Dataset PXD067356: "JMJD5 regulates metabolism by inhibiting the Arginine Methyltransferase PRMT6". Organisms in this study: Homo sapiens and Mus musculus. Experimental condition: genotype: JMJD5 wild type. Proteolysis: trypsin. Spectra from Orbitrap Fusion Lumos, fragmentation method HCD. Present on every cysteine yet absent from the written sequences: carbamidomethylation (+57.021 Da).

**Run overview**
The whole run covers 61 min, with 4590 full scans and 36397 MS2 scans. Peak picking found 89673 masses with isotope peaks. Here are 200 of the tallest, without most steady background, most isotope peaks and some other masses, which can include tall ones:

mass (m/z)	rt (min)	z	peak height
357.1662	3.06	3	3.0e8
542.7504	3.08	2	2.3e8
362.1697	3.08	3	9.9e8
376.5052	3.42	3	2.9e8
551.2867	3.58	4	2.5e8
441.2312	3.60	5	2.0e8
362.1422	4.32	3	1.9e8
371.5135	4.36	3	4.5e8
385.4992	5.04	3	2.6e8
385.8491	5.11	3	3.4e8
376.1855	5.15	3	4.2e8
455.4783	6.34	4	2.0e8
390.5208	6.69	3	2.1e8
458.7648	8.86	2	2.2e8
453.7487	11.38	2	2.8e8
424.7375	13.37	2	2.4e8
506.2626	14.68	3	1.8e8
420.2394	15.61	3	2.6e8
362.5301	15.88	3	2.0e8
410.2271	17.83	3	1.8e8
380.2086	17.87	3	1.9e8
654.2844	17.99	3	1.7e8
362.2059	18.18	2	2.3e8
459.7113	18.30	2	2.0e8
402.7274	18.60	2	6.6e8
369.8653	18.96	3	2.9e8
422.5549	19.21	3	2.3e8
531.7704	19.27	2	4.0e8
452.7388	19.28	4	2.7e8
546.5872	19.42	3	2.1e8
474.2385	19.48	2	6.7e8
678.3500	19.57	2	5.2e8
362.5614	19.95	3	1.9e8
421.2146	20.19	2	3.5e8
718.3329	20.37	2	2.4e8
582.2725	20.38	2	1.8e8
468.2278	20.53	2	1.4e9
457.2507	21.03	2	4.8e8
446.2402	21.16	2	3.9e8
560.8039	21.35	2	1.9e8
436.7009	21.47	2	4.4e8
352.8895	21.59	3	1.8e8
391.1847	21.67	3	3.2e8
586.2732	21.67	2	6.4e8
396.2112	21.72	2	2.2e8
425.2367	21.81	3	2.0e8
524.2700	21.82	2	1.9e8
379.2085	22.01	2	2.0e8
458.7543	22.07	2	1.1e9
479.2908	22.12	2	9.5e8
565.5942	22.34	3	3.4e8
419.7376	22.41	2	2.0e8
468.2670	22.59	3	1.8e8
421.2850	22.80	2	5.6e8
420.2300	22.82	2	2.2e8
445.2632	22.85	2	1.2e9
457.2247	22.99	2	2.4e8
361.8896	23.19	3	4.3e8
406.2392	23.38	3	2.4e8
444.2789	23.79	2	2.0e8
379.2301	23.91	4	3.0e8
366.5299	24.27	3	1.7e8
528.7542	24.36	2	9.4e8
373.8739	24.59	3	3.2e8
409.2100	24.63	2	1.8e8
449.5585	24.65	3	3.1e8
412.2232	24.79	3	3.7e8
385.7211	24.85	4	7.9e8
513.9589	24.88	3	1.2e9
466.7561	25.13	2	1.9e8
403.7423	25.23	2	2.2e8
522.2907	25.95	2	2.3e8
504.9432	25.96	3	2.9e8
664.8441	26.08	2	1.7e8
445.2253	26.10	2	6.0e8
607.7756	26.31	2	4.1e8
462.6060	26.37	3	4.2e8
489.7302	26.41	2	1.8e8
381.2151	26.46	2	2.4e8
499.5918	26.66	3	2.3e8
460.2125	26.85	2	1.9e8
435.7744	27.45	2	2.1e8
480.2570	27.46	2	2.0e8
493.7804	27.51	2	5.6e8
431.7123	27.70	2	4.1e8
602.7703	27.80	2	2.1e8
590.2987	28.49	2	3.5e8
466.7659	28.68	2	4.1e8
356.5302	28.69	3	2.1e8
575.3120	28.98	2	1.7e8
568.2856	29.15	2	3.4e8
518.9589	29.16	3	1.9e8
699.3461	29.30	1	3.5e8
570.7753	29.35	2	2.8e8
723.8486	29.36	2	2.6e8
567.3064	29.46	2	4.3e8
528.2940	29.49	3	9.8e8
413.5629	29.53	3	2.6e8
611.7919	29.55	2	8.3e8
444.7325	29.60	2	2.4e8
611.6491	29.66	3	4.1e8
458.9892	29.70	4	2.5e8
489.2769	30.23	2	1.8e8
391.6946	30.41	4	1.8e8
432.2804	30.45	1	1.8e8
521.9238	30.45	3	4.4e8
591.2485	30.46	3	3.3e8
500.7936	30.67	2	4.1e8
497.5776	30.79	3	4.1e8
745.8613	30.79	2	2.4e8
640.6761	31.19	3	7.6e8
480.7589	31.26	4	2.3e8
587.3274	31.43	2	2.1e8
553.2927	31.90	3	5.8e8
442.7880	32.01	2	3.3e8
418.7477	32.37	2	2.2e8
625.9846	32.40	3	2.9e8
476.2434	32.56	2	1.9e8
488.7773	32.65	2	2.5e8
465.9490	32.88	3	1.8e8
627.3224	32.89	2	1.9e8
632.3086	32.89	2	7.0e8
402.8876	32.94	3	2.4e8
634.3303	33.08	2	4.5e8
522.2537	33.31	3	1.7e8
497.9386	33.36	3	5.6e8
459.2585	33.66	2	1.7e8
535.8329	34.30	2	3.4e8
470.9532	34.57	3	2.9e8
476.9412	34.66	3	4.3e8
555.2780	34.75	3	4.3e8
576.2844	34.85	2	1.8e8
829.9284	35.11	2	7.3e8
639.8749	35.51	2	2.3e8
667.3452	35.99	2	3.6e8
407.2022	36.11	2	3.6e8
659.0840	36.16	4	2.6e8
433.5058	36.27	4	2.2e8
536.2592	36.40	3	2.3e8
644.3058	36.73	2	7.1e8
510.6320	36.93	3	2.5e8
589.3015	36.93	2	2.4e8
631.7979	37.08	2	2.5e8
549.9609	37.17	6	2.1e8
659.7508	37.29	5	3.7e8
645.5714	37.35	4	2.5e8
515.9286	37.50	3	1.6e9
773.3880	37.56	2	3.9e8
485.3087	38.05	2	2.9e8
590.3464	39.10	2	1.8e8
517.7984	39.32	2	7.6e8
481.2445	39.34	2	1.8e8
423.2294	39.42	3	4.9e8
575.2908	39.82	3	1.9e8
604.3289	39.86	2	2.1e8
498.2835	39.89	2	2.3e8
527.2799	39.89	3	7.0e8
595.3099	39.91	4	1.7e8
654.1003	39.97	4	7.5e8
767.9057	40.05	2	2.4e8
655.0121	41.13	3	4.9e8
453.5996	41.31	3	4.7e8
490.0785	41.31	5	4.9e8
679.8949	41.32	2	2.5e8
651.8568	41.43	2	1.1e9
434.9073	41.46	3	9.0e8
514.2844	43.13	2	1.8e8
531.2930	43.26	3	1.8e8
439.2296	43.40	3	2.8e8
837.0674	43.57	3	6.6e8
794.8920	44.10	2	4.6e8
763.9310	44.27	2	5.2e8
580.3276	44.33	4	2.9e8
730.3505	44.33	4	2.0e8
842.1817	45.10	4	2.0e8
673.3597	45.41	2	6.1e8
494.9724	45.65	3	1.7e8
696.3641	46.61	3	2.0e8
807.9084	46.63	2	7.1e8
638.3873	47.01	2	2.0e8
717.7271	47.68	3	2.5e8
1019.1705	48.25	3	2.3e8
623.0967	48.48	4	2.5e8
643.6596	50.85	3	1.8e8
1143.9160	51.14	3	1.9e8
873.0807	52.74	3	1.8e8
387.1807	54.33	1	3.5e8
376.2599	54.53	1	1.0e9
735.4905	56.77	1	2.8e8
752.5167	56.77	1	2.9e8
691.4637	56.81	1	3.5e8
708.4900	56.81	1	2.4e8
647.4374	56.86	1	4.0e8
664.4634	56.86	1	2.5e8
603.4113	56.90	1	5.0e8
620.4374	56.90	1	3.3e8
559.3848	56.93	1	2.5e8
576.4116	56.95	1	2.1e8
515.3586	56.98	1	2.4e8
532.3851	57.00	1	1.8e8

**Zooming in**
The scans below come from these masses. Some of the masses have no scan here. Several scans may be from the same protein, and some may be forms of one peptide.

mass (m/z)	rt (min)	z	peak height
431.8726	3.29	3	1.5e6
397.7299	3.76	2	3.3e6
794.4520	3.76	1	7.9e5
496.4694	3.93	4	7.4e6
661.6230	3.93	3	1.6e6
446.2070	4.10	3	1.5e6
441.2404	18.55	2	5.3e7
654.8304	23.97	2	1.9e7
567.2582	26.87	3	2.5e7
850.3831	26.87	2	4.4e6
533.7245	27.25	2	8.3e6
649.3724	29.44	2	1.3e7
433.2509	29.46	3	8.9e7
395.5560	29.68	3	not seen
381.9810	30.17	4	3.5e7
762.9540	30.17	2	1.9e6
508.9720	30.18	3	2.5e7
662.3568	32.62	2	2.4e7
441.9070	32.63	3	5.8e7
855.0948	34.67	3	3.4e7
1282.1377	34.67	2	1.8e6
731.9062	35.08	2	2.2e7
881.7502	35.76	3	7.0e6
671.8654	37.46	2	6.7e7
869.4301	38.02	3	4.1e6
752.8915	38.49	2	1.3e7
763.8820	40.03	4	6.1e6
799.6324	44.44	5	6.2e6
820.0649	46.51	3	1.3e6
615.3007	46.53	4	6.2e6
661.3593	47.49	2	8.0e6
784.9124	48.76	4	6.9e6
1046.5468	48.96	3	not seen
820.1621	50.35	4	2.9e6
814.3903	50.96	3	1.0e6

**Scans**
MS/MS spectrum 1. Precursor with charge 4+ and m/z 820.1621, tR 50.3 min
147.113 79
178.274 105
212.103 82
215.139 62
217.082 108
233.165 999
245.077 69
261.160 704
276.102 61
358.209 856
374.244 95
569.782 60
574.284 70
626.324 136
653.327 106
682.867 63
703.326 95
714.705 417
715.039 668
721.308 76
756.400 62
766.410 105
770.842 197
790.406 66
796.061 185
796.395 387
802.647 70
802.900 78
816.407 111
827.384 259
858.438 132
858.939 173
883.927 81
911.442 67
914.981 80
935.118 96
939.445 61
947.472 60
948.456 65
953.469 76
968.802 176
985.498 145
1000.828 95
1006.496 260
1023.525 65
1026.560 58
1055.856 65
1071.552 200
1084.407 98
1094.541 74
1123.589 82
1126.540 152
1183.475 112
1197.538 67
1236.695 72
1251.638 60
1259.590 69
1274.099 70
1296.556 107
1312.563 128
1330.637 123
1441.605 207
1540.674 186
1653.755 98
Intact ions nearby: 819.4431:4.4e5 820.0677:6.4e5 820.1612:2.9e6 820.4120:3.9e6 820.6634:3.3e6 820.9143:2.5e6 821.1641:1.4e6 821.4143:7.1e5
Hits: {"LFLTATLHEPIM(ox)QLLVEDEDHLETDPNK": 0.99}
Source protein: GTPase-activating protein and VPS9 domain-containing protein 1 (GAPVD1, Q14C86)
Peaks accounted for: y1 = 147.11, internal PN = 212.10, internal LT = 215.14, internal TD = 217.08, a2 = 233.17, internal ED = 245.08, b2 = 261.16, internal M(ox)Q = 276.10, y3 = 358.21, b3 = 374.24, y5 = 574.28, y6 = 703.33, y12 2+ = 721.31, b13 2+ = 756.40, y13 2+ = 770.84, y7 = 816.41, y14 2+ = 827.38, y15 2+ = 883.93, y23 3+ = 911.44, y24 3+ = 935.12, y16-NH3 2+ = 939.45, y8 = 953.47, y25 3+ = 968.80, b26 3+ = 1006.50, b9 = 1026.56, y19-CH4SO 2+ = 1094.54, y19 2+ = 1126.54, y10 = 1197.54, b11 = 1236.70, y21 2+ = 1259.59, y11 = 1312.56, y12 = 1441.61, y13 = 1540.67, y14 = 1653.76

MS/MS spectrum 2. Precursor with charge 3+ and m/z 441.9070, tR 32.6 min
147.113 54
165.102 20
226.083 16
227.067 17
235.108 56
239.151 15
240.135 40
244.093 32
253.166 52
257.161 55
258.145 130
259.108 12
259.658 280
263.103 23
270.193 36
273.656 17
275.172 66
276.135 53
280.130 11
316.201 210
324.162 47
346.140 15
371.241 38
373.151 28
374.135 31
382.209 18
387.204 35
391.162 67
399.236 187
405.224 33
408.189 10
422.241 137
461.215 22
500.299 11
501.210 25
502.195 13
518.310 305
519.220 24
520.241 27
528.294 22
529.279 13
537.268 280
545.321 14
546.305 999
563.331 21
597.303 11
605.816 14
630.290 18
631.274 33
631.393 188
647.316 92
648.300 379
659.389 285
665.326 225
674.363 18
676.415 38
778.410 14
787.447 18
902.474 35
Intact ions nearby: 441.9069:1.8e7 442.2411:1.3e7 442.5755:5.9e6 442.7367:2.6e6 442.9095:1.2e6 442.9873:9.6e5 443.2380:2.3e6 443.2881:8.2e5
Hits: {"IREFIQDFQK": 0.99}
Source protein: GTPase-activating protein and VPS9 domain-containing protein 1 (GAPVD1, Q14C86)
Peaks accounted for: y1 = 147.11, internal DF-CO = 235.11, internal QD = 244.09, b2-NH3 = 253.17, y2-H2O = 257.16, y2-NH3 = 258.15, internal DF = 263.10, b2 = 270.19, b4 2+ = 273.66, y2 = 275.17, internal FQ = 276.14, y5-H2O 2+ = 324.16, a3 = 371.24, b3-NH3 = 382.21, internal QDF = 391.16, b3 = 399.24, y3 = 422.24, a4 = 518.31, internal QDFQ = 519.22, y4-NH3 = 520.24, b4-H2O = 528.29, b4-NH3 = 529.28, y4 = 537.27, b4 = 546.31, y9-NH3 2+ = 597.30, y9 2+ = 605.82, a5 = 631.39, y5-H2O = 647.32, y5-NH3 = 648.30, b5 = 659.39, y5 = 665.33, y6 = 778.41, b6 = 787.45, b7 = 902.47

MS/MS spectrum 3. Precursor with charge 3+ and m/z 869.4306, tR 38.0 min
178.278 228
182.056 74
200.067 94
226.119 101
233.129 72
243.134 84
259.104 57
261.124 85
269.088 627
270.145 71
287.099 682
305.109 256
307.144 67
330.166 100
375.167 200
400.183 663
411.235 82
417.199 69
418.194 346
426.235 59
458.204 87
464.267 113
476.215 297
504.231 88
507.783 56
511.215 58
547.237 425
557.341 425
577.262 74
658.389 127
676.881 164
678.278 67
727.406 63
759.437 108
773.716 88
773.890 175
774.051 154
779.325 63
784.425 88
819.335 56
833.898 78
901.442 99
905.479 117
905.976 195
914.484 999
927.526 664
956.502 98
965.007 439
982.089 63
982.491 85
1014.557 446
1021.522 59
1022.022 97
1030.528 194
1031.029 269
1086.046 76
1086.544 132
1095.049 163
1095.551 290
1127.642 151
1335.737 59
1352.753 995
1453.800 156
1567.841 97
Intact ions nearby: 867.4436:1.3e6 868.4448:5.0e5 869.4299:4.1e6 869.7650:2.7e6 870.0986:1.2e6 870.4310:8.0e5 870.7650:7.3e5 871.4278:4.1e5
Hits: {"(carb)-SSSLEMTPYNTPQLSPATTPANKK": 0.90}
Source protein: GTPase-activating protein and VPS9 domain-containing protein 1 (GAPVD1, Q14C86)
Peaks accounted for: b2-H2O = 200.07, internal PQ = 226.12, internal PY-CO = 233.13, internal LE = 243.13, internal PY = 261.12, internal PAT = 270.15, b3-H2O = 287.10, b3 = 305.11, internal SLE = 330.17, internal PYN = 375.17, b4-H2O = 400.18, internal PANK = 411.24, internal SSLE = 417.20, b4 = 418.19, internal PQLS = 426.24, y9 2+ = 464.27, internal TPYN = 476.22, y10 2+ = 507.78, b5 = 547.24, y5 = 557.34, y6 = 658.39, y13 2+ = 676.88, b6 = 678.28, y14 2+ = 727.41, y7 = 759.44, b7 = 779.33, y15 2+ = 784.43, y17-H2O 2+ = 905.48, y17-NH3 2+ = 905.98, y17 2+ = 914.48, y9 = 927.53, y18-NH3 2+ = 956.50, y18 2+ = 965.01, y10 = 1014.56, y19-H2O 2+ = 1021.52, y19-NH3 2+ = 1022.02, y19 2+ = 1030.53, y19 2+ 13C = 1031.03, y20-H2O 2+ = 1086.05, y20-NH3 2+ = 1086.54, y20 2+ = 1095.05, y20 2+ 13C = 1095.55, y11 = 1127.64, y13-NH3 = 1335.74, y13 = 1352.75, y14 = 1453.80, y15 = 1567.84

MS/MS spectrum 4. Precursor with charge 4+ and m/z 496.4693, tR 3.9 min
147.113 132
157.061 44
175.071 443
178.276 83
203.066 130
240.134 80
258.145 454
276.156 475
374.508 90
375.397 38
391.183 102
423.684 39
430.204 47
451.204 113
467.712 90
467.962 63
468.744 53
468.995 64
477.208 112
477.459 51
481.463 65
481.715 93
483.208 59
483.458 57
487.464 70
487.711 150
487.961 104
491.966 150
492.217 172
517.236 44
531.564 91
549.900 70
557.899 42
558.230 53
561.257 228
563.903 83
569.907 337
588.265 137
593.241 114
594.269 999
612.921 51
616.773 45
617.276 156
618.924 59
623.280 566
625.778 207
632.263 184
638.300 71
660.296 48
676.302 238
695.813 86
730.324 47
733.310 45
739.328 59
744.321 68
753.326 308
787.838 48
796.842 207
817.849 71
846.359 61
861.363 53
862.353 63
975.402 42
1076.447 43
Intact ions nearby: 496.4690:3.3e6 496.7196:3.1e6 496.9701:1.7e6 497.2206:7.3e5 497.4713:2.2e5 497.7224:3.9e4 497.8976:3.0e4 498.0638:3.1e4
Hits: {"DSSRGETEERKDSDDEK": 0.99}
Source protein: GTPase-activating protein and VPS9 domain-containing protein 1 (GAPVD1, Q14C86)
Peaks accounted for: y1 = 147.11, a2 = 175.07, b2 = 203.07, y2-H2O = 258.15, y2 = 276.16, y9 3+ = 374.51, y3 = 391.18, internal SRGE = 430.20, y11 3+ = 451.20, y16 4+ = 467.71, y16 4+ 13C = 467.96, precursor-H2O 4+ = 491.97, precursor-NH3 4+ = 492.22, b14 3+ = 531.56, y9 2+ = 561.26, b15 3+ = 569.91, y5 = 593.24, y15 3+ = 594.27, b16 3+ = 612.92, y10-H2O 2+ = 616.77, y16 3+ = 623.28, y10 2+ = 625.78, b6 = 632.26, b11 2+ = 638.30, y11 2+ = 676.30, b12 2+ = 695.81, b13-H2O 2+ = 730.32, b7 = 733.31, b13 2+ = 739.33, b14-H2O 2+ = 787.84, b14 2+ = 796.84, b8 = 862.35

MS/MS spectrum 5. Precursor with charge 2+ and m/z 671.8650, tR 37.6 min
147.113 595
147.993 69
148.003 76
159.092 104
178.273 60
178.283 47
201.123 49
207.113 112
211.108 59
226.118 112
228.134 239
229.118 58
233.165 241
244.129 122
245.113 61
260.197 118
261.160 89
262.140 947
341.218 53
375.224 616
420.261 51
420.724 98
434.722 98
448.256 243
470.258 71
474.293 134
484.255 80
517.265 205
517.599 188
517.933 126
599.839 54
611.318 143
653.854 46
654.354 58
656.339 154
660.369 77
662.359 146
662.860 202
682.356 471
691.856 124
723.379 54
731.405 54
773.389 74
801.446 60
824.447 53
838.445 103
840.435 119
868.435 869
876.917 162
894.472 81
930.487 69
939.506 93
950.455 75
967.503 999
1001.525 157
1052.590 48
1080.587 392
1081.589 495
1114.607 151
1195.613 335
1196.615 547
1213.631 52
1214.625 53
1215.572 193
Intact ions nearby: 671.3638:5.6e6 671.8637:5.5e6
Hits: {"VQ(deam)IAEAINLQDK": 0.80, "VQIAEAINLQDK isolated at M+1": 0.15}
A deamidated peptide is hard to tell from a heavier isotope of the unmodified one.
Source protein: GTPase-activating protein and VPS9 domain-containing protein 1 (GAPVD1, Q14C86)
Fragments explained for the first candidate: y1 = 147.11, a2 = 201.12, b2-H2O = 211.11, b2 = 229.12, y2-H2O = 244.13, y2-NH3 = 245.11, y2 = 262.14, internal INL = 341.22, precursor-H2O 2+ = 662.86, y7 = 801.45, y8 = 930.49, y9 = 1001.53, b10 = 1081.59, y10 = 1114.61, b11 = 1196.62

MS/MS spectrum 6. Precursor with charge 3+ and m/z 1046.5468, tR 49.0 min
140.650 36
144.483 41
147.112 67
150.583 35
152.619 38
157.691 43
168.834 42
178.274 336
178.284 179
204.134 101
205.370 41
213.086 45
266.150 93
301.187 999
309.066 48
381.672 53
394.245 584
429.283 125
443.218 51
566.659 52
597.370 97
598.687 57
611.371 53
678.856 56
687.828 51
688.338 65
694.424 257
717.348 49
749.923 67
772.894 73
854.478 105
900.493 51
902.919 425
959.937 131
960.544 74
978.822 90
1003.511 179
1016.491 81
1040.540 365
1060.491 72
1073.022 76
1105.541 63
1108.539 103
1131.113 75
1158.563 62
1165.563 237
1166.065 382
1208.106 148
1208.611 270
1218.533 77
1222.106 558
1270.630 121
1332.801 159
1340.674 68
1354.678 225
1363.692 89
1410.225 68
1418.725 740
Hits: {"SVMSGDQLREDRMALDNLLANLPPAKPGK isolated at M+1": 0.99}
Source protein: GTPase-activating protein and VPS9 domain-containing protein 1 (GAPVD1, Q14C86)
Peaks accounted for: y1 = 147.11, y2 = 204.13, internal PPA = 266.15, y3 = 301.19, internal PPAK = 394.25, y4 = 429.28, y6 = 597.37, b12 2+ = 687.83, y7 = 694.42, b16 2+ = 902.92, b17 2+ = 959.94, b18 2+ = 1016.49, precursor-NH3 3+ = 1040.54, b19 2+ = 1073.02, b20 2+ = 1108.54, b21 2+ = 1165.56, b21 2+ 13C = 1166.07, b11 = 1218.53, b22 2+ = 1222.11, b23 2+ = 1270.63, y13 = 1332.80, b25 2+ = 1354.68, b26 2+ = 1418.73

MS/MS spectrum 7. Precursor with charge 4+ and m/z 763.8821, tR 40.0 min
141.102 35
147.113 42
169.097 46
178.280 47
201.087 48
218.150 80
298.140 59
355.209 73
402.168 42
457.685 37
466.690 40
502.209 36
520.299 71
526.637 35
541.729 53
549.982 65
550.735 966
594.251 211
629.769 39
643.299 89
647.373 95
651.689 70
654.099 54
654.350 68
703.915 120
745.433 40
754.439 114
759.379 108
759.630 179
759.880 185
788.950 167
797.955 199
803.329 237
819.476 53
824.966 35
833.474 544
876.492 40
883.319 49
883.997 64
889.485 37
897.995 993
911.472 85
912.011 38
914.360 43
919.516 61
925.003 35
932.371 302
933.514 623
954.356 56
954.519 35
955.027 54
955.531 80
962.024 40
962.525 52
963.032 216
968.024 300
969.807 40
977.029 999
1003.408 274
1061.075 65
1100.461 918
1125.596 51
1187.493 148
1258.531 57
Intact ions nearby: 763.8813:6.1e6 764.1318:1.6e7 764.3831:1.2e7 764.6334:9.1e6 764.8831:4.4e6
Hits: {"(carb)-QQRINLDRLIITSAEASPAECCQHAK": 0.85}
Source protein: GTPase-activating protein and VPS9 domain-containing protein 1 (GAPVD1, Q14C86)
Peaks accounted for: internal PA-CO = 141.10, y1 = 147.11, internal PA = 169.10, internal AE = 201.09, y2 = 218.15, internal PAE = 298.14, y3 = 355.21, y6 2+ = 402.17, y7-H2O 2+ = 457.69, y7 2+ = 466.69, y8 2+ = 502.21, y9-H2O 2+ = 541.73, y9 2+ = 550.74, y10 2+ = 594.25, y11 2+ = 629.77, y5 = 643.30, b10 2+ = 647.37, b17 3+ = 651.69, b11 2+ = 703.92, b12-H2O 2+ = 745.43, b12 2+ = 754.44, precursor-H2O 4+ = 759.38, precursor-NH3 4+ = 759.63, precursor-NH3 4+ 13C = 759.88, b13-H2O 2+ = 788.95, b13 2+ = 797.96, y6 = 803.33, b14-NH3 2+ = 824.97, b14 2+ = 833.47, b15-NH3 2+ = 889.49, b15 2+ = 898.00, b7 = 911.47, y7-H2O = 914.36, b16-NH3 2+ = 925.00, y7 = 932.37, b16 2+ = 933.51, b17-H2O 2+ = 968.02, b17 2+ = 977.03, y8 = 1003.41, b19 2+ = 1061.08, y9 = 1100.46, b20 2+ = 1125.60, y10 = 1187.49, y11 = 1258.53

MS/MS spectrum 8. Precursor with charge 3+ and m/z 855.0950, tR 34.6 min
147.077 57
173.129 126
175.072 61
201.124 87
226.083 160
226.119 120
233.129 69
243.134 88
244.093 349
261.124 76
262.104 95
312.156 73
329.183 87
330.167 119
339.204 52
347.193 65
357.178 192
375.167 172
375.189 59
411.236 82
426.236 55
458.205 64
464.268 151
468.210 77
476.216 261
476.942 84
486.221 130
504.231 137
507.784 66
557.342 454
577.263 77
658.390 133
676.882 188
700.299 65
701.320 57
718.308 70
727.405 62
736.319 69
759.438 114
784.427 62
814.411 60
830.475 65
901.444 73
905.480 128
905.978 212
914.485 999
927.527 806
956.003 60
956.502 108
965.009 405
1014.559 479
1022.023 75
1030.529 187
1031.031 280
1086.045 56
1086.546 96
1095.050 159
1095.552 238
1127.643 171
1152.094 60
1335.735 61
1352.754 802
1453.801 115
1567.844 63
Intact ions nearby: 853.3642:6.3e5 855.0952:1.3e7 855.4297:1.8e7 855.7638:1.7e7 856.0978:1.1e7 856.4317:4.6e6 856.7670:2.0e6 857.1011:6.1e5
Compared with scan 3, the neutral mass is about 43.01 Da lighter. The peaks in common include scan 3's y14, y14 2+, y15, y15 2+, y17 2+, y18 2+, y19 2+ and y20 2+. Moved by the same mass: scan 3's b3 to 262.10, b4 to 375.19, b5 to 504.23, b7 to 736.32.
Hits: {"SSSLEMTPYNTPQLSPATTPANKK": 0.99}
Source protein: GTPase-activating protein and VPS9 domain-containing protein 1 (GAPVD1, Q14C86)
Peaks accounted for: a2 = 147.08, internal SL-CO = 173.13, b2 = 175.07, internal SL = 201.12, internal PQ = 226.12, internal PY-CO = 233.13, internal LE = 243.13, b3-H2O = 244.09, internal PY = 261.12, b3 = 262.10, internal SLE-H2O = 312.16, internal QLS = 329.18, internal SLE = 330.17, internal PQL = 339.20, a4 = 347.19, b4-H2O = 357.18, internal PYN = 375.17, b4 = 375.19, internal PANK = 411.24, internal PQLS = 426.24, y9 2+ = 464.27, internal TPYN = 476.22, b5-H2O = 486.22, b5 = 504.23, y10 2+ = 507.78, y5 = 557.34, y6 = 658.39, y13 2+ = 676.88, b7-H2O = 718.31, y14 2+ = 727.41, b7 = 736.32, y7 = 759.44, y15 2+ = 784.43, y8 = 830.48, y17-H2O 2+ = 905.48, y17-NH3 2+ = 905.98, y17 2+ = 914.49, y9 = 927.53, y18-H2O 2+ = 956.00, y18-NH3 2+ = 956.50, y18 2+ = 965.01, y10 = 1014.56, y19-NH3 2+ = 1022.02, y19 2+ = 1030.53, y19 2+ 13C = 1031.03, y20-H2O 2+ = 1086.05, y20-NH3 2+ = 1086.55, y20 2+ = 1095.05, y20 2+ 13C = 1095.55, y11 = 1127.64, y13-NH3 = 1335.74, y13 = 1352.75, y14 = 1453.80, y15 = 1567.84

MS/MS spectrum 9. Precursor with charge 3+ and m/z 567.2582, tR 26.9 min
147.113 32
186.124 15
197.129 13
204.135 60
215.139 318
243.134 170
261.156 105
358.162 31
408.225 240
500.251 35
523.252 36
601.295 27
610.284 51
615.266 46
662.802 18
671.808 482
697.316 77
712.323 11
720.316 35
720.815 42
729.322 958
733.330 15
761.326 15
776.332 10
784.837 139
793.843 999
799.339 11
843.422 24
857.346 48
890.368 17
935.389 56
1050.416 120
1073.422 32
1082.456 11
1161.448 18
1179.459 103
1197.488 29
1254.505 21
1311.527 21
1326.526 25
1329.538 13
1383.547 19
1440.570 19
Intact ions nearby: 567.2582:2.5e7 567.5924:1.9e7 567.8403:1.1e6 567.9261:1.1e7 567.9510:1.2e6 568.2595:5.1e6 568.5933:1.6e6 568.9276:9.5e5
Hits: {"IEDLRSECSSDFGGK": 0.99}
Source protein: GTPase-activating protein and VPS9 domain-containing protein 1 (GAPVD1, Q14C86)
Peaks accounted for: y1 = 147.11, y2-H2O = 186.12, y2 = 204.14, a2 = 215.14, b2 = 243.13, y3 = 261.16, b3 = 358.16, y4 = 408.23, y5 = 523.25, y6 = 610.28, y11 2+ = 615.27, y12-H2O 2+ = 662.80, y12 2+ = 671.81, y7 = 697.32, b12 2+ = 720.32, y13-NH3 2+ = 720.82, y13 2+ = 729.32, y14-H2O 2+ = 784.84, y14 2+ = 793.84, b7 = 843.42, y8 = 857.35, y10 = 1073.42

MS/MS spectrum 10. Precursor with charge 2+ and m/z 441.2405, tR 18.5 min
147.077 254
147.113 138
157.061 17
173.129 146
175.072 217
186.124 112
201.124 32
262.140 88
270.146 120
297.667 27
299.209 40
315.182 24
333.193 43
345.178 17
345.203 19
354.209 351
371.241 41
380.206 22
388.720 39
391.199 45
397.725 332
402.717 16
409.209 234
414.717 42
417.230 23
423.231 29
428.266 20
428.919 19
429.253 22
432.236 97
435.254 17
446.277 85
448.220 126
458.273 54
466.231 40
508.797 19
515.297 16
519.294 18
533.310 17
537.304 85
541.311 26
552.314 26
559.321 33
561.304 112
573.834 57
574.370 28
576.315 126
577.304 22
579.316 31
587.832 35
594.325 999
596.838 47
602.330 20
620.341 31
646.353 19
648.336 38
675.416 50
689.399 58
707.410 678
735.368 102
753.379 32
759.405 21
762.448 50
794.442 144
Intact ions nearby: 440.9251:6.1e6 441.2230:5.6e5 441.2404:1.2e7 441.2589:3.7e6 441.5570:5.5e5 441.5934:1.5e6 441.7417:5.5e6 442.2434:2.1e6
Hits: {"SSLGKFDK": 0.99}
Source protein: GTPase-activating protein and VPS9 domain-containing protein 1 (GAPVD1, Q14C86)
Peaks accounted for: a2 = 147.08, y1 = 147.11, b2-H2O = 157.06, internal SL-CO = 173.13, b2 = 175.07, internal GK = 186.12, internal SL = 201.12, y2 = 262.14, b3-H2O = 270.15, y5 2+ = 297.67, internal LGK = 299.21, internal GKF = 333.19, b4 = 345.18, y6-H2O 2+ = 345.20, y6 2+ = 354.21, y7-H2O 2+ = 388.72, y3-H2O = 391.20, y7 2+ = 397.73, y3 = 409.21, precursor-H2O 2+ = 432.24, internal LGKF = 446.28, internal GKFD = 448.22, y4-H2O = 519.29, y4 = 537.30, y5-H2O = 576.32, y5-NH3 = 577.30, y5 = 594.33, b6-H2O = 602.33, b6 = 620.34, y6-H2O = 689.40, y6 = 707.41, b7 = 735.37, y7 = 794.44

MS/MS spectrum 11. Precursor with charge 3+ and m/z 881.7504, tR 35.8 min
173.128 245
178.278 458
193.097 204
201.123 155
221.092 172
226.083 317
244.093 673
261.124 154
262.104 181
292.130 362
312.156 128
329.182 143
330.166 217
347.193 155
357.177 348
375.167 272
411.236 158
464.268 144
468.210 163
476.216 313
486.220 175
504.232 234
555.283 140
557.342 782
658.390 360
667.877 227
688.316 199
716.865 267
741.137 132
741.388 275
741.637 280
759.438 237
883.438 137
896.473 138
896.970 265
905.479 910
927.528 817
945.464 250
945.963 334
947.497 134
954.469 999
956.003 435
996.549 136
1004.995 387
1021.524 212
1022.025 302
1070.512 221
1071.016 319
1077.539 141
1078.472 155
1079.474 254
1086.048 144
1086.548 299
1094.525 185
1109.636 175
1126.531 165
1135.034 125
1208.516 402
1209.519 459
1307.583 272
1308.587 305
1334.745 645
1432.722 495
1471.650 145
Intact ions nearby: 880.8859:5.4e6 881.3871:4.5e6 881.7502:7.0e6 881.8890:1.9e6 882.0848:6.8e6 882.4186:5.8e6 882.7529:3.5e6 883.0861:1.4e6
Compared with scan 8, the neutral mass is about 79.97 Da heavier. Shared peaks include scan 8's b3, b5, y5, y6, y7, y9 and y9 2+. Shifted by that mass, divided by the ion's charge: that scan's y10 to 1094.53, y13 to 1432.72, y13 2+ to 716.87, y17 2+ to 954.47, y18 2+ to 1005.00.
Hits: {"SSSLEMTPYNTPQLS(ph)PATTPANKK": 0.99}
Source protein: GTPase-activating protein and VPS9 domain-containing protein 1 (GAPVD1, Q14C86)
Peaks accounted for: internal SL-CO = 173.13, internal SL = 201.12, b3-H2O = 244.09, internal PY = 261.12, b3 = 262.10, internal SLE-H2O = 312.16, internal SLE = 330.17, b4-H2O = 357.18, internal PYN = 375.17, internal PANK = 411.24, y9 2+ = 464.27, internal TPYN = 476.22, b5-H2O = 486.22, b5 = 504.23, y5 = 557.34, y6 = 658.39, y13-H3PO4 2+ = 667.88, y13 2+ = 716.87, y7 = 759.44, y17-H3PO4 2+ = 905.48, y9 = 927.53, y17-H2O 2+ = 945.46, y17-NH3 2+ = 945.96, y17 2+ = 954.47, y18-H3PO4 2+ = 956.00, y10-H3PO4 = 996.55, y18 2+ = 1005.00, y19-H3PO4 2+ = 1021.52, y19-H3PO4 2+ 13C = 1022.03, y19 2+ = 1070.51, y19 2+ 13C = 1071.02, y20-H3PO4 2+ = 1086.05, y20-H3PO4 2+ 13C = 1086.55, y10 = 1094.53, y11-H3PO4 = 1109.64, y20-NH3 2+ = 1126.53, y20 2+ = 1135.03, b12 = 1308.59, y13-H3PO4 = 1334.75, y13 = 1432.72

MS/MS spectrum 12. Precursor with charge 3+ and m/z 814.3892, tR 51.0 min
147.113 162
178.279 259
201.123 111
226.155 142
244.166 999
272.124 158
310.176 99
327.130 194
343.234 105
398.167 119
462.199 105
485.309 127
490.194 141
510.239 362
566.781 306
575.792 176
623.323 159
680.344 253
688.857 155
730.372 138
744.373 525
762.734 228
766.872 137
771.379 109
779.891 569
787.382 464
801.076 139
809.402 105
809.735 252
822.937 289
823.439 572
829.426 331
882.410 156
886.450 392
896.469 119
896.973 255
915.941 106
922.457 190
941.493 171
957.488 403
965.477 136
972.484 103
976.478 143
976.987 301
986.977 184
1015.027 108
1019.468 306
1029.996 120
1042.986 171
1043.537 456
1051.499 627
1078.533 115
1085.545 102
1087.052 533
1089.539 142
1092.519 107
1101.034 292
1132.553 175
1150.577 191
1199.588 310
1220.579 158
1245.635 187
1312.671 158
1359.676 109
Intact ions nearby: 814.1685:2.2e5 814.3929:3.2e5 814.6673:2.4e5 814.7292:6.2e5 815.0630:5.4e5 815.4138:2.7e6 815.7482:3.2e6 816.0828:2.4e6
Hits: {"(pyro)-QNTYCFPHSLRWIVSQMYK": 0.90}
Source protein: GTPase-activating protein and VPS9 domain-containing protein 1 (GAPVD1, Q14C86)
Peaks accounted for: y1 = 147.11, y2 = 310.18, b3 = 327.13, a4 = 462.20, b4 = 490.19, y13 2+ = 822.94, y13 2+ 13C = 823.44, y14 2+ = 896.47, y15 2+ = 976.48, y15 2+ 13C = 976.99

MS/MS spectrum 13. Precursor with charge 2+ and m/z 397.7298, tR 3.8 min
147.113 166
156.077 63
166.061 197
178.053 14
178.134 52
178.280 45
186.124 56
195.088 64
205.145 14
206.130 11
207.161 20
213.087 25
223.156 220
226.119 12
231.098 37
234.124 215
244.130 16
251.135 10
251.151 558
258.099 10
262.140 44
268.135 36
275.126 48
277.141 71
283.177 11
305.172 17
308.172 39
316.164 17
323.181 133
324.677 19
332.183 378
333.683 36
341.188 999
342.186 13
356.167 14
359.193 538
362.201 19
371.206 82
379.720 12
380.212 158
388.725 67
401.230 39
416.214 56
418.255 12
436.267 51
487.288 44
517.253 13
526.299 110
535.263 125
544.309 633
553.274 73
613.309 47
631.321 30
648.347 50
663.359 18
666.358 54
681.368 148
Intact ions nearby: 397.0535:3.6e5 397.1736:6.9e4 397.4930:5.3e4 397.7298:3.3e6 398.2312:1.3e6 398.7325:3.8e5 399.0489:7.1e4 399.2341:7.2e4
Hits: {"LHGKPDK": 0.99}
Source protein: GTPase-activating protein and VPS9 domain-containing protein 1 (GAPVD1, Q14C86)
Peaks accounted for: y1 = 147.11, internal GK = 186.12, internal HG = 195.09, internal PD = 213.09, a2 = 223.16, y2-H2O = 244.13, b2 = 251.15, y2 = 262.14, internal GKP = 283.18, b3 = 308.17, b6-NH3 2+ = 316.16, internal HGK = 323.18, b6 2+ = 324.68, y6-H2O 2+ = 332.18, y6 2+ = 341.19, y3 = 359.19, precursor-H2O 2+ = 388.73, b4-H2O = 418.26, b4 = 436.27, y4 = 487.29, y5-H2O = 526.30, y5 = 544.31, b6-NH3 = 631.32, b6 = 648.35, y6-H2O = 663.36, y6 = 681.37

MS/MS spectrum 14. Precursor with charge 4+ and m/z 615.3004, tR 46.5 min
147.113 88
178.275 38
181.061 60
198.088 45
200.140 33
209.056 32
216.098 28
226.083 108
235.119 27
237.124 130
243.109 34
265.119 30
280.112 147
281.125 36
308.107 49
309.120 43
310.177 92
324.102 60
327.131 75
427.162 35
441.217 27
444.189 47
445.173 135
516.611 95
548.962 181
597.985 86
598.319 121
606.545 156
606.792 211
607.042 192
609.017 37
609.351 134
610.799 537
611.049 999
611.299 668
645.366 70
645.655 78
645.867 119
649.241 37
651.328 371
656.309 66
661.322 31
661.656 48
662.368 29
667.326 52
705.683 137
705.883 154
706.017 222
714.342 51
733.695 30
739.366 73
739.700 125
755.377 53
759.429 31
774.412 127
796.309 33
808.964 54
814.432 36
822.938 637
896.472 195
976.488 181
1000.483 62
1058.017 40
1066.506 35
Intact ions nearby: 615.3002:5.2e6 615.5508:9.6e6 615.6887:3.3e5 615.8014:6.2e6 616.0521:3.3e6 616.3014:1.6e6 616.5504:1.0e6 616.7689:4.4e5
Relative to scan 12, the neutral mass is about 17.03 Da heavier. Shared peaks include that scan's y1, y2, y13 2+, y14 2+ and y15 2+.
Hits: {"QNTYCFPHSLRWIVSQMYK": 0.99}
Source protein: GTPase-activating protein and VPS9 domain-containing protein 1 (GAPVD1, Q14C86)
Peaks accounted for: y1 = 147.11, internal NT-H2O = 198.09, internal NT = 216.10, b2-NH3 = 226.08, internal PH = 235.12, internal TY-CO = 237.12, b2 = 243.11, internal TY = 265.12, internal CF-CO = 280.11, internal CF = 308.11, y2 = 310.18, internal YC = 324.10, b3-NH3 = 327.13, y3 = 441.22, y12 3+ = 516.61, y13 3+ = 548.96, y14 3+ = 597.99, y14 3+ 13C = 598.32, precursor-H2O 4+ = 610.80, precursor-NH3 4+ = 611.05, precursor-NH3 4+ 13C = 611.30, b5-H2O = 649.24, y15 3+ = 651.33, y5 = 656.31, y10 2+ = 662.37, y16 3+ = 705.68, y11 2+ = 705.88, y16 3+ 13C = 706.02, y17 3+ = 739.37, y17 3+ 13C = 739.70, y6 = 755.38, y12 2+ = 774.41, b6-H2O = 796.31, y13-NH3 2+ = 814.43, y13 2+ = 822.94, y14 2+ = 896.47, y15 2+ = 976.49, b16-H2O 2+ = 1000.48, y16 2+ = 1058.02, b17-NH3 2+ = 1066.51

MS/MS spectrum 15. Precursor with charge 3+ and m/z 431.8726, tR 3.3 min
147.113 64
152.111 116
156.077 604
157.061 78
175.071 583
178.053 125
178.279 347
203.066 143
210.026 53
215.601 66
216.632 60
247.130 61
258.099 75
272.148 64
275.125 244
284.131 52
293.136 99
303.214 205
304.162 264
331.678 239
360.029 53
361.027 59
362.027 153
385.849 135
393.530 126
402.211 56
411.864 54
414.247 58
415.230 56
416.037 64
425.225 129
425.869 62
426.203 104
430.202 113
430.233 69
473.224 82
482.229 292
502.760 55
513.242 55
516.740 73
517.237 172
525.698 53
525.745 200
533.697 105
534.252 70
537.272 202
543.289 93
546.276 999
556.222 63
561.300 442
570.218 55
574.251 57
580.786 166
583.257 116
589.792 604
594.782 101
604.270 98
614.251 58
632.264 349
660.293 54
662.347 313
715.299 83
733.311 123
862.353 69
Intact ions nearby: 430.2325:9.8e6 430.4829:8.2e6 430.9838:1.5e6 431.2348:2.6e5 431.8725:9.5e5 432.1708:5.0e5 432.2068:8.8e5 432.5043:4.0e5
Relative to scan 4, this peptide measures about 689.25 Da lighter. Recurring here: scan 4's b2, b6, b7, b8 and y1. Moved by the same mass, divided by the ion's charge: scan 4's y9 2+ to 216.63 (y3 2+ here), y11 2+ to 331.68 (y5 2+ here), y16 3+ to 393.53 (y10 3+ here).
Hits: {"DSSRGETEERK": 0.99}
Source protein: GTPase-activating protein and VPS9 domain-containing protein 1 (GAPVD1, Q14C86)
Peaks accounted for: y1 = 147.11, y2 2+ = 152.11, a2 = 175.07, b2 = 203.07, y3 2+ = 216.63, y4-H2O 2+ = 272.15, y2 = 303.21, y5 2+ = 331.68, y10 3+ = 393.53, y3-H2O = 414.25, y3-NH3 = 415.23, precursor-H2O 3+ = 425.87, internal SRGE = 430.20, y8 2+ = 502.76, y9-H2O 2+ = 537.27, y4-H2O = 543.29, y9 2+ = 546.28, y4 = 561.30, b10 2+ = 574.25, y10-H2O 2+ = 580.79, y10 2+ = 589.79, a6 = 604.27, b6-H2O = 614.25, b6 = 632.26, y5 = 662.35, b7-H2O = 715.30, b7 = 733.31, b8 = 862.35

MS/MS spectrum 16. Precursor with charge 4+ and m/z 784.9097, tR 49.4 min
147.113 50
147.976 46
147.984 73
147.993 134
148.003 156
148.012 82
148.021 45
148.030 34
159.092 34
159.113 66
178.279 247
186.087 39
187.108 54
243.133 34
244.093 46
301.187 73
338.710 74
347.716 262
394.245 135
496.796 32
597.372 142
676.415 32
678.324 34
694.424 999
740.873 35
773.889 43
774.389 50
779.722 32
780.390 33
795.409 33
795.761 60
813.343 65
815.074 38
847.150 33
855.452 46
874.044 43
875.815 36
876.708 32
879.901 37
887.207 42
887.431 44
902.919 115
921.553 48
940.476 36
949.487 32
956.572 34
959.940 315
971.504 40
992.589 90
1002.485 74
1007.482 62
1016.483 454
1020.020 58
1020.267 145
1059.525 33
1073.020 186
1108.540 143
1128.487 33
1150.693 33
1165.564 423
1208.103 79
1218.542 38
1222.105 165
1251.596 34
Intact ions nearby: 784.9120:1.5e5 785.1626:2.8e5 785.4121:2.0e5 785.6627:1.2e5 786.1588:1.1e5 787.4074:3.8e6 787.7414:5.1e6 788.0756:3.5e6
Hits: {"SVMSGDQLREDRMALDNLLANLPPAKPGK": 0.90}
Source protein: GTPase-activating protein and VPS9 domain-containing protein 1 (GAPVD1, Q14C86)
Peaks accounted for: y1 = 147.11, a2 = 159.11, internal AN = 186.09, b2 = 187.11, internal DQ = 244.09, y3 = 301.19, y7 2+ = 347.72, internal PPAK = 394.25, y10 2+ = 496.80, y6 = 597.37, y7 = 694.42, b22 3+ = 815.07, b16 2+ = 902.92, y9 = 921.55, b17 2+ = 959.94, y10 = 992.59, b18-H2O 2+ = 1007.48, b18 2+ = 1016.48, b19 2+ = 1073.02, b20 2+ = 1108.54, b21 2+ = 1165.56, b11 = 1218.54, b22 2+ = 1222.11

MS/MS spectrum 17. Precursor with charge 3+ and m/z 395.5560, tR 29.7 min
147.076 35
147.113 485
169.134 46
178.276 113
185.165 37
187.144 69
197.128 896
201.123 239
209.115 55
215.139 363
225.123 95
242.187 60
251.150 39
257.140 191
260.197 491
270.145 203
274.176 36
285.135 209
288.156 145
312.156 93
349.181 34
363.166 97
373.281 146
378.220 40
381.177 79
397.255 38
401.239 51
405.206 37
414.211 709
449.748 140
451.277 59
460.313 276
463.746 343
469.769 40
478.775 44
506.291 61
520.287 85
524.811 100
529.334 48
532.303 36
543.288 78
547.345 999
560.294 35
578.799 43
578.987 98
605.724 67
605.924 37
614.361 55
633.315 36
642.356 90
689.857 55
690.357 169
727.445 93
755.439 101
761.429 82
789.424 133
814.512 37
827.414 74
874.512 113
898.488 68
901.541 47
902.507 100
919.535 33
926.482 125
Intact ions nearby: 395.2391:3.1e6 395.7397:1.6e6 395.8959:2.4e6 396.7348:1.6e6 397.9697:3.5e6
Hits: unknown

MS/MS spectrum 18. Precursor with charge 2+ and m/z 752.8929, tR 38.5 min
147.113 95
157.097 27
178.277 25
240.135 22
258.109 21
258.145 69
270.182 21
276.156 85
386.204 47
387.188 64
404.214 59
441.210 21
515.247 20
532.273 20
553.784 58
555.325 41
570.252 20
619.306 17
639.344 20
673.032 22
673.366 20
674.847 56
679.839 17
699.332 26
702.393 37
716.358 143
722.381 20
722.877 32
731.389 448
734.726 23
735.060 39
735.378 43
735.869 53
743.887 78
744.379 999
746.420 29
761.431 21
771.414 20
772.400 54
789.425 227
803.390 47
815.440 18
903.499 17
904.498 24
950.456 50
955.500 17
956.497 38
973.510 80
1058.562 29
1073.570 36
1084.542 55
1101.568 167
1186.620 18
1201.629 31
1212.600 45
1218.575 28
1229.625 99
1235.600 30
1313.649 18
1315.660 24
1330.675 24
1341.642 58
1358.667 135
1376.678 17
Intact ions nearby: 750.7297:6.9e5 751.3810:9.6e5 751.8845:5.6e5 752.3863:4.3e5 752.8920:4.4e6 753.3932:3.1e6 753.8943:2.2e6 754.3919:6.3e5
Hits: {"(carb)-LIERFSPSQQEK": 0.90}
Source protein: GTPase-activating protein and VPS9 domain-containing protein 1 (GAPVD1, Q14C86)
Peaks accounted for: y1 = 147.11, b1 = 157.10, internal QE = 258.11, y2-H2O = 258.15, b2 = 270.18, y2 = 276.16, y3-H2O = 386.20, y3-NH3 = 387.19, y3 = 404.21, internal PSQQ = 441.21, y4-NH3 = 515.25, y4 = 532.27, y9 2+ = 553.78, b4 = 555.33, internal PSQQE = 570.25, y5 = 619.31, y11 2+ = 674.85, b11 2+ = 679.84, y6-NH3 = 699.33, b5 = 702.39, y6 = 716.36, precursor-H2O 2+ = 743.89, precursor-NH3 2+ = 744.38, a6 = 761.43, b6-H2O = 771.41, b6-NH3 = 772.40, b6 = 789.43, y7 = 803.39, y8 = 950.46, b8-H2O = 955.50, b8 = 973.51, a9 = 1073.57, b9-NH3 = 1084.54, b9 = 1101.57, a10 = 1201.63, b10-NH3 = 1212.60, y10-NH3 = 1218.58, b10 = 1229.63, y10 = 1235.60, y11-H2O = 1330.68, b11-NH3 = 1341.64, b11 = 1358.67

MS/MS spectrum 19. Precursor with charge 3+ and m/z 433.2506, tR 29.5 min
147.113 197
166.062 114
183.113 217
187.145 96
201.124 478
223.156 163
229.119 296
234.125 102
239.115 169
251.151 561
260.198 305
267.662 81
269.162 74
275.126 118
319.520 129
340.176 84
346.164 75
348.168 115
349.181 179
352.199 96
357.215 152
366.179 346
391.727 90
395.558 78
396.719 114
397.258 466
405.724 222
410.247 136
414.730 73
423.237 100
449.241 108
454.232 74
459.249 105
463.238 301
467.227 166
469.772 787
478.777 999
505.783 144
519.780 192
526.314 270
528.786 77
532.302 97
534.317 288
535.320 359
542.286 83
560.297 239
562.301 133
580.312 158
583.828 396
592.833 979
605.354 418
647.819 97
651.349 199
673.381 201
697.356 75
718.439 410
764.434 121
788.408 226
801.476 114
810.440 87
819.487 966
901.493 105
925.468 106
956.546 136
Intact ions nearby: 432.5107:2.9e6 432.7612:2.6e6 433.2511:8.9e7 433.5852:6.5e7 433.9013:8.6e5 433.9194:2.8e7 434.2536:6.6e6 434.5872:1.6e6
Hits: {"LDIHTLAHHLK": 0.99}
Source protein: GTPase-activating protein and VPS9 domain-containing protein 1 (GAPVD1, Q14C86)
Peaks accounted for: y1 = 147.11, a2 = 201.12, internal IH-CO = 223.16, b2 = 229.12, internal HT = 239.12, internal IH = 251.15, y2 = 260.20, y4 2+ = 267.66, internal HH = 275.13, y8 3+ = 319.52, internal AHH = 346.16, internal IHT = 352.20, y9 3+ = 357.22, internal DIH = 366.18, y10 3+ = 395.56, y3 = 397.26, y7 2+ = 410.25, internal HTLA = 423.24, internal LAHH = 459.25, internal DIHT = 467.23, y8-H2O 2+ = 469.77, y8 2+ = 478.78, b9 2+ = 519.78, y9-H2O 2+ = 526.31, y4 = 534.32, y9 2+ = 535.32, b5-H2O = 562.30, b5 = 580.31, y10-H2O 2+ = 583.83, y10 2+ = 592.83, y5 = 605.35, y6 = 718.44, b7 = 764.43, y7-H2O = 801.48, y7 = 819.49, b8 = 901.49, y8 = 956.55

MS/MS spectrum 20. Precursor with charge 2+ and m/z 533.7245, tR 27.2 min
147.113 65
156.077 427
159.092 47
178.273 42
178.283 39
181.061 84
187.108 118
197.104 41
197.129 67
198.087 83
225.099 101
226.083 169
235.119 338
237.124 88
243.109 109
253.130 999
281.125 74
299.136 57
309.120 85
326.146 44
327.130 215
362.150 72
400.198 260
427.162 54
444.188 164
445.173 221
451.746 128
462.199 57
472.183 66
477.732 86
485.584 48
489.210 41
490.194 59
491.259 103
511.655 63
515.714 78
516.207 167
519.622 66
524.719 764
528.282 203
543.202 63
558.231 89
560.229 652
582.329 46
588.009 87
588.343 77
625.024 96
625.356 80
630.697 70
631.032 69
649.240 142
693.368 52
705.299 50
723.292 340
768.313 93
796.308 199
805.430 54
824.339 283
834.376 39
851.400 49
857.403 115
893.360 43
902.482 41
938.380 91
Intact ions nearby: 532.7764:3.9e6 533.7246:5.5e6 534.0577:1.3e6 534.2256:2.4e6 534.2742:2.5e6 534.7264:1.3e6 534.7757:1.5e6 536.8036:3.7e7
Hits: {"QNTYCFPH": 0.99}
Source protein: GTPase-activating protein and VPS9 domain-containing protein 1 (GAPVD1, Q14C86)
Peaks accounted for: y1 = 156.08, b2-H2O = 225.10, b2-NH3 = 226.08, y2-H2O = 235.12, b2 = 243.11, y2 = 253.13, b3-H2O = 326.15, b3-NH3 = 327.13, y5 2+ = 362.15, y3 = 400.20, b4-H2O = 489.21, b4-NH3 = 490.19, precursor-H2O 2+ = 524.72, y4 = 560.23, b5-H2O = 649.24, y5 = 723.29, b6-H2O = 796.31, y6 = 824.34, b7-H2O = 893.36, y7 = 938.38

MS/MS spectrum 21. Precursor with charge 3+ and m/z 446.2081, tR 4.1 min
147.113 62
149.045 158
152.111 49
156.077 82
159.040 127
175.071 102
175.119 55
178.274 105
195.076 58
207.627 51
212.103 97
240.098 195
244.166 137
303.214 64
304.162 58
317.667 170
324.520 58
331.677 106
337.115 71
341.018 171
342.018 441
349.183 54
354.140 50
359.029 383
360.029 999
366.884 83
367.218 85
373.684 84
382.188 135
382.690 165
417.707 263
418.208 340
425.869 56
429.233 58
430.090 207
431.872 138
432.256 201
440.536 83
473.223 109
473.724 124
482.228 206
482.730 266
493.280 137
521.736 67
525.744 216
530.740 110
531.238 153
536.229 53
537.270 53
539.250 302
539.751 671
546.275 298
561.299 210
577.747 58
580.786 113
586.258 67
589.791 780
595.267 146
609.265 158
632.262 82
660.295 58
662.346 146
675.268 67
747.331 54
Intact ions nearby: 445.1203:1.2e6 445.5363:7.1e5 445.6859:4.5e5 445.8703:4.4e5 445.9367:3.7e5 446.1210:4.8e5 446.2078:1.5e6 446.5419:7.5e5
Compared with scan 15, this peptide measures about 43.01 Da heavier. Recurring here: scan 15's y1, y2, y2 2+, y4, y5, y5 2+, y9 2+ and y10 2+. Moved by the same mass: scan 15's b6 to 675.27.
Hits: {"(carb)-DSSRGETEERK": 0.85}
Source protein: GTPase-activating protein and VPS9 domain-containing protein 1 (GAPVD1, Q14C86)
Peaks accounted for: y1 = 147.11, y2 2+ = 152.11, b1 = 159.04, y3-H2O 2+ = 207.63, y2 = 303.21, y5 2+ = 331.68, y3 = 432.26, precursor-NH3 3+ = 440.54, y9-H2O 2+ = 537.27, y9 2+ = 546.28, y4 = 561.30, y10-H2O 2+ = 580.79, y10 2+ = 589.79, y5 = 662.35, b6 = 675.27

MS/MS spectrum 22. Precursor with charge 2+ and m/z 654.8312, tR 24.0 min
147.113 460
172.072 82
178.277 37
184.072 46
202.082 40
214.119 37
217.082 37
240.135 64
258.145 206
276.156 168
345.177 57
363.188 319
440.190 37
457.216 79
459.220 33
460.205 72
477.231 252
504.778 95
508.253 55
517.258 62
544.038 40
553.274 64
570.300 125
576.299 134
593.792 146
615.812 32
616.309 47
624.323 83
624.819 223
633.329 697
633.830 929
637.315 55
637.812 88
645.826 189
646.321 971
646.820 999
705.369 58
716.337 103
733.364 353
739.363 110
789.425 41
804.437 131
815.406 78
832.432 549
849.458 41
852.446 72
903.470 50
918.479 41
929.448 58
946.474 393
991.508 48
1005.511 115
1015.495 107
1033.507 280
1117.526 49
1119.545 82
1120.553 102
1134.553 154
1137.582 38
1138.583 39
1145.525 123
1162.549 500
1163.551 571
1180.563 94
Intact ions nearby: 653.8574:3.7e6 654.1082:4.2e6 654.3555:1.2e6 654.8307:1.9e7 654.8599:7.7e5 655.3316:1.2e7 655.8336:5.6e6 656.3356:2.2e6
Hits: {"(carb)-QERLYVNSEK": 0.85}
Source protein: GTPase-activating protein and VPS9 domain-containing protein 1 (GAPVD1, Q14C86)
Peaks accounted for: y1 = 147.11, b1 = 172.07, internal NS-H2O = 184.07, internal NS = 202.08, internal VN = 214.12, internal SE = 217.08, y2-H2O = 258.15, y2 = 276.16, y3-H2O = 345.18, y3 = 363.19, b3-NH3 = 440.19, b3 = 457.22, y4-H2O = 459.22, y4-NH3 = 460.21, y4 = 477.23, y8 2+ = 504.78, b8-H2O 2+ = 508.25, b8 2+ = 517.26, b4-NH3 = 553.27, b4 = 570.30, y5 = 576.30, precursor-H2O 2+ = 645.83, precursor-NH3 2+ = 646.32, precursor-NH3 2+ 13C = 646.82, a5 = 705.37, b5-NH3 = 716.34, b5 = 733.36, y6 = 739.36, a6 = 804.44, b6-NH3 = 815.41, b6 = 832.43, y7 = 852.45, a7 = 918.48, b7-NH3 = 929.45, b7 = 946.47, a8 = 1005.51, b8-H2O = 1015.50, b8 = 1033.51, a9 = 1134.55, y9 = 1137.58, y9 13C = 1138.58, b9-NH3 = 1145.53, b9 = 1162.55, b9 13C = 1163.55

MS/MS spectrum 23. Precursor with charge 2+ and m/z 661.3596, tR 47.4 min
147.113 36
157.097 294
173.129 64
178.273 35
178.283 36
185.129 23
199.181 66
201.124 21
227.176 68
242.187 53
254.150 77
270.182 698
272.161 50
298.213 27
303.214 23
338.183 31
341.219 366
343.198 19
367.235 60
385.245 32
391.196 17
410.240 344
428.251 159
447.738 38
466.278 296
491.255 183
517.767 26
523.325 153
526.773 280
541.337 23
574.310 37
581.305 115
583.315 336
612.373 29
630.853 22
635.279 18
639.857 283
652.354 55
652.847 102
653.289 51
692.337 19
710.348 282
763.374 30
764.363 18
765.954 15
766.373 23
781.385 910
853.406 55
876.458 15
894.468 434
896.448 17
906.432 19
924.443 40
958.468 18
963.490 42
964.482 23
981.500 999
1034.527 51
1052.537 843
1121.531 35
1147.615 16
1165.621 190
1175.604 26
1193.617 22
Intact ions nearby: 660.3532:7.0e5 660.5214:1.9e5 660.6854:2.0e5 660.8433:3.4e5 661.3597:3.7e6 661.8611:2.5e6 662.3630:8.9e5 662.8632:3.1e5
Hits: {"(carb)-LLASIAEDYRK": 0.90}
Source protein: GTPase-activating protein and VPS9 domain-containing protein 1 (GAPVD1, Q14C86)
Peaks accounted for: y1 = 147.11, b1 = 157.10, internal SI-CO = 173.13, internal LA = 185.13, internal SI = 201.12, a2 = 242.19, internal LAS-H2O = 254.15, b2 = 270.18, internal LAS = 272.16, y2 = 303.21, b3 = 341.22, internal ASIA = 343.20, internal LASI = 385.25, y6 2+ = 391.20, b4-H2O = 410.24, b4 = 428.25, y7 2+ = 447.74, y3 = 466.28, y8 2+ = 491.26, y9-H2O 2+ = 517.77, b5-H2O = 523.33, y9 2+ = 526.77, b5 = 541.34, y10-H2O 2+ = 574.31, y4 = 581.31, y10 2+ = 583.32, b6 = 612.37, precursor-H2O 2+ = 652.35, precursor-NH3 2+ = 652.85, y5-H2O = 692.34, y5 = 710.35, y6-H2O = 763.37, y6-NH3 = 764.36, y6 = 781.39, y7-H2O = 876.46, y7 = 894.47, y8-H2O = 963.49, y8-NH3 = 964.48, y8 = 981.50, y9-H2O = 1034.53, y9 = 1052.54, y10-H2O = 1147.62, y10 = 1165.62, b10 = 1175.60

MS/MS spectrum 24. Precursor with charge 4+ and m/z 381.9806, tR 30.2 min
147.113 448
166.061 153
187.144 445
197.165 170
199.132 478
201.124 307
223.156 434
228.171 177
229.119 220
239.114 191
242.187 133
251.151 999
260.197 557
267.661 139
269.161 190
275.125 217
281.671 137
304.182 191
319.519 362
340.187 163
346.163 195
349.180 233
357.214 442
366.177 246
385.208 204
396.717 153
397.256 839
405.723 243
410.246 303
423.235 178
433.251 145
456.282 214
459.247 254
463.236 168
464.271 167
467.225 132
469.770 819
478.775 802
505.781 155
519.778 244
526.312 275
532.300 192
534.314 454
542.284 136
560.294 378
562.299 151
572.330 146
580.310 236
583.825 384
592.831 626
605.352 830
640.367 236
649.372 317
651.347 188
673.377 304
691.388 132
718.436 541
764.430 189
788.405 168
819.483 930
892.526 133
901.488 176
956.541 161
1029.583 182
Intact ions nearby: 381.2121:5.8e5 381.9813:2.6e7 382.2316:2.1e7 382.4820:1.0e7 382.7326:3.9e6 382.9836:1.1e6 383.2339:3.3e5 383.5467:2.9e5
Against scan 19, this peptide measures about 227.16 Da heavier. The peaks in common include that scan's y6, y7, y7 2+, y8, y8 2+, y8 3+, y9 3+ and y10 2+. Shifted by that mass: scan 19's b2 to 456.28 (b4 here).
Hits: {"VKLDIHTLAHHLK": 0.99}
Source protein: GTPase-activating protein and VPS9 domain-containing protein 1 (GAPVD1, Q14C86)
Peaks accounted for: y1 = 147.11, y3 2+ = 199.13, internal LD-CO = 201.12, internal IH-CO = 223.16, b2 = 228.17, internal LD = 229.12, internal HT = 239.11, y2-H2O = 242.19, internal IH = 251.15, y2 = 260.20, y4 2+ = 267.66, internal HH = 275.13, y8 3+ = 319.52, internal AHH = 346.16, y9 3+ = 357.21, internal DIH = 366.18, y3 = 397.26, y7 2+ = 410.25, internal HTLA = 423.24, y11 3+ = 433.25, b4 = 456.28, internal LAHH = 459.25, internal DIHT = 467.23, y8-H2O 2+ = 469.77, y8 2+ = 478.78, y9-H2O 2+ = 526.31, y4 = 534.31, y10-H2O 2+ = 583.83, y10 2+ = 592.83, y5 = 605.35, y11-H2O 2+ = 640.37, y11 2+ = 649.37, y6 = 718.44, y7 = 819.48, y8 = 956.54

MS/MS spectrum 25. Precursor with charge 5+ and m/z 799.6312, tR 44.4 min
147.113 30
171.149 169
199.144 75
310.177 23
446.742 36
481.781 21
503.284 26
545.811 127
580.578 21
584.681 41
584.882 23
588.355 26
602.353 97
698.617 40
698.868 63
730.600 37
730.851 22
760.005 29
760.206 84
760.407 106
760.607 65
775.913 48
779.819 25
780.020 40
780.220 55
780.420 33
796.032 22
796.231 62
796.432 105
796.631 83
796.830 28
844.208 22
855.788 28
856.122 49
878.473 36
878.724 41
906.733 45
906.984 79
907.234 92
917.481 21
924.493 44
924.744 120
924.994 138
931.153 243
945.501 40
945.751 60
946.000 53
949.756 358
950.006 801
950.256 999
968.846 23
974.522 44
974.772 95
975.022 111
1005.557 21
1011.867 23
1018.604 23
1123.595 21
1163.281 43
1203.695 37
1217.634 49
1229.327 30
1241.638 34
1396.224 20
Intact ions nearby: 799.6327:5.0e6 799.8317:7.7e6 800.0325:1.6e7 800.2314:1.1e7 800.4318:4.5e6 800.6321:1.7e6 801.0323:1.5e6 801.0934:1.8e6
Hits: {"VVTANHRALQIPEVYLREAPWPSAQSEIRTISAYK": 0.90}
Source protein: GTPase-activating protein and VPS9 domain-containing protein 1 (GAPVD1, Q14C86)
Peaks accounted for: y1 = 147.11, a2 = 171.15, b2 = 199.14, y2 = 310.18, b9 2+ = 481.78, b10 2+ = 545.81, b11 2+ = 602.35, y33 5+ = 760.01, y33 5+ 13C = 760.21, y33 5+ 13C2 = 760.41, y33 5+ 13C3 = 760.61, y14 2+ = 775.91, y34 5+ = 779.82, y34 5+ 13C = 780.02, y34 5+ 13C2 = 780.22, y34 5+ 13C3 = 780.42, precursor-H2O 5+ = 796.03, precursor-NH3 5+ = 796.23, precursor-NH3 5+ 13C = 796.43, precursor-NH3 5+ 13C2 = 796.63, precursor-NH3 5+ 13C3 = 796.83, y22 3+ = 855.79, y22 3+ 13C = 856.12, y16 2+ = 917.48, y24 3+ = 931.15, y25 3+ = 968.85, b11 = 1203.70, y24 2+ = 1396.22

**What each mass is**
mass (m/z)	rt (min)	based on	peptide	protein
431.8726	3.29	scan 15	DSSRGETEERK	GAPVD1
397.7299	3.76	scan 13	LHGKPDK	GAPVD1
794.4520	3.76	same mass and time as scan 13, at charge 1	LHGKPDK	GAPVD1
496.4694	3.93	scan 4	DSSRGETEERKDSDDEK	GAPVD1
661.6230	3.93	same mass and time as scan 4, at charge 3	DSSRGETEERKDSDDEK	GAPVD1
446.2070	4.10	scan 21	(carb)-DSSRGETEERK	GAPVD1
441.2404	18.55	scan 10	SSLGKFDK	GAPVD1
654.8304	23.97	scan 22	(carb)-QERLYVNSEK	GAPVD1
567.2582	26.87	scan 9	IEDLRSECSSDFGGK	GAPVD1
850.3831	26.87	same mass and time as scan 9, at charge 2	IEDLRSECSSDFGGK	GAPVD1
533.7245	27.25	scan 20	QNTYCFPH	GAPVD1
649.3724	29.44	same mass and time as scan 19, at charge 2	LDIHTLAHHLK	GAPVD1
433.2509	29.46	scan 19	LDIHTLAHHLK	GAPVD1
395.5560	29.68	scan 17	no label	-
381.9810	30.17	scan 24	VKLDIHTLAHHLK	GAPVD1
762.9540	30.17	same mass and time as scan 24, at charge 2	VKLDIHTLAHHLK	GAPVD1
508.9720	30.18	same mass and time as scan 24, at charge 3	VKLDIHTLAHHLK	GAPVD1
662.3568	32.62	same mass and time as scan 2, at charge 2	IREFIQDFQK	GAPVD1
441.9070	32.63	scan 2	IREFIQDFQK	GAPVD1
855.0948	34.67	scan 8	SSSLEMTPYNTPQLSPATTPANKK	GAPVD1
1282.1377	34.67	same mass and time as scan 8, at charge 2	SSSLEMTPYNTPQLSPATTPANKK	GAPVD1
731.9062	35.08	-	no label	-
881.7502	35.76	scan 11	SSSLEMTPYNTPQLS(ph)PATTPANKK	GAPVD1
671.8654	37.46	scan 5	VQ(deam)IAEAINLQDK (uncertain)	GAPVD1
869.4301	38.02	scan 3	(carb)-SSSLEMTPYNTPQLSPATTPANKK	GAPVD1
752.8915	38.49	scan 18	(carb)-LIERFSPSQQEK	GAPVD1
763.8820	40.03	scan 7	(carb)-QQRINLDRLIITSAEASPAECCQHAK	GAPVD1
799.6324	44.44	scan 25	VVTANHRALQIPEVYLREAPWPSAQSEIRTISAYK	GAPVD1
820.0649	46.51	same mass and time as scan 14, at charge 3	QNTYCFPHSLRWIVSQMYK	GAPVD1
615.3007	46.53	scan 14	QNTYCFPHSLRWIVSQMYK	GAPVD1
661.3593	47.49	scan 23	(carb)-LLASIAEDYRK	GAPVD1
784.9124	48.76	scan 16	SVMSGDQLREDRMALDNLLANLPPAKPGK	GAPVD1
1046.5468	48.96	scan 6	SVMSGDQLREDRMALDNLLANLPPAKPGK isolated at M+1	GAPVD1
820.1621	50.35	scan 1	LFLTATLHEPIM(ox)QLLVEDEDHLETDPNK	GAPVD1
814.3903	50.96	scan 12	(pyro)-QNTYCFPHSLRWIVSQMYK	GAPVD1

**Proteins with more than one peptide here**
- Scans 1, 2, 3, 4, 5, 6, 7, 8, 9, 10, 11, 12, 13, 14, 15, 16, 18, 19, 20, 21, 22, 23, 24 and 25: 19 peptides of GTPase-activating protein and VPS9 domain-containing protein 1 (GAPVD1, Q14C86). These scans cover residues 2-24, 50-75, 194-233, 271-289, 365-372, 423-475, 555-561, 782-796, 954-970, 1164-1175, 1199-1209, 1265-1274 and 1354-1388 of its 1478 residues.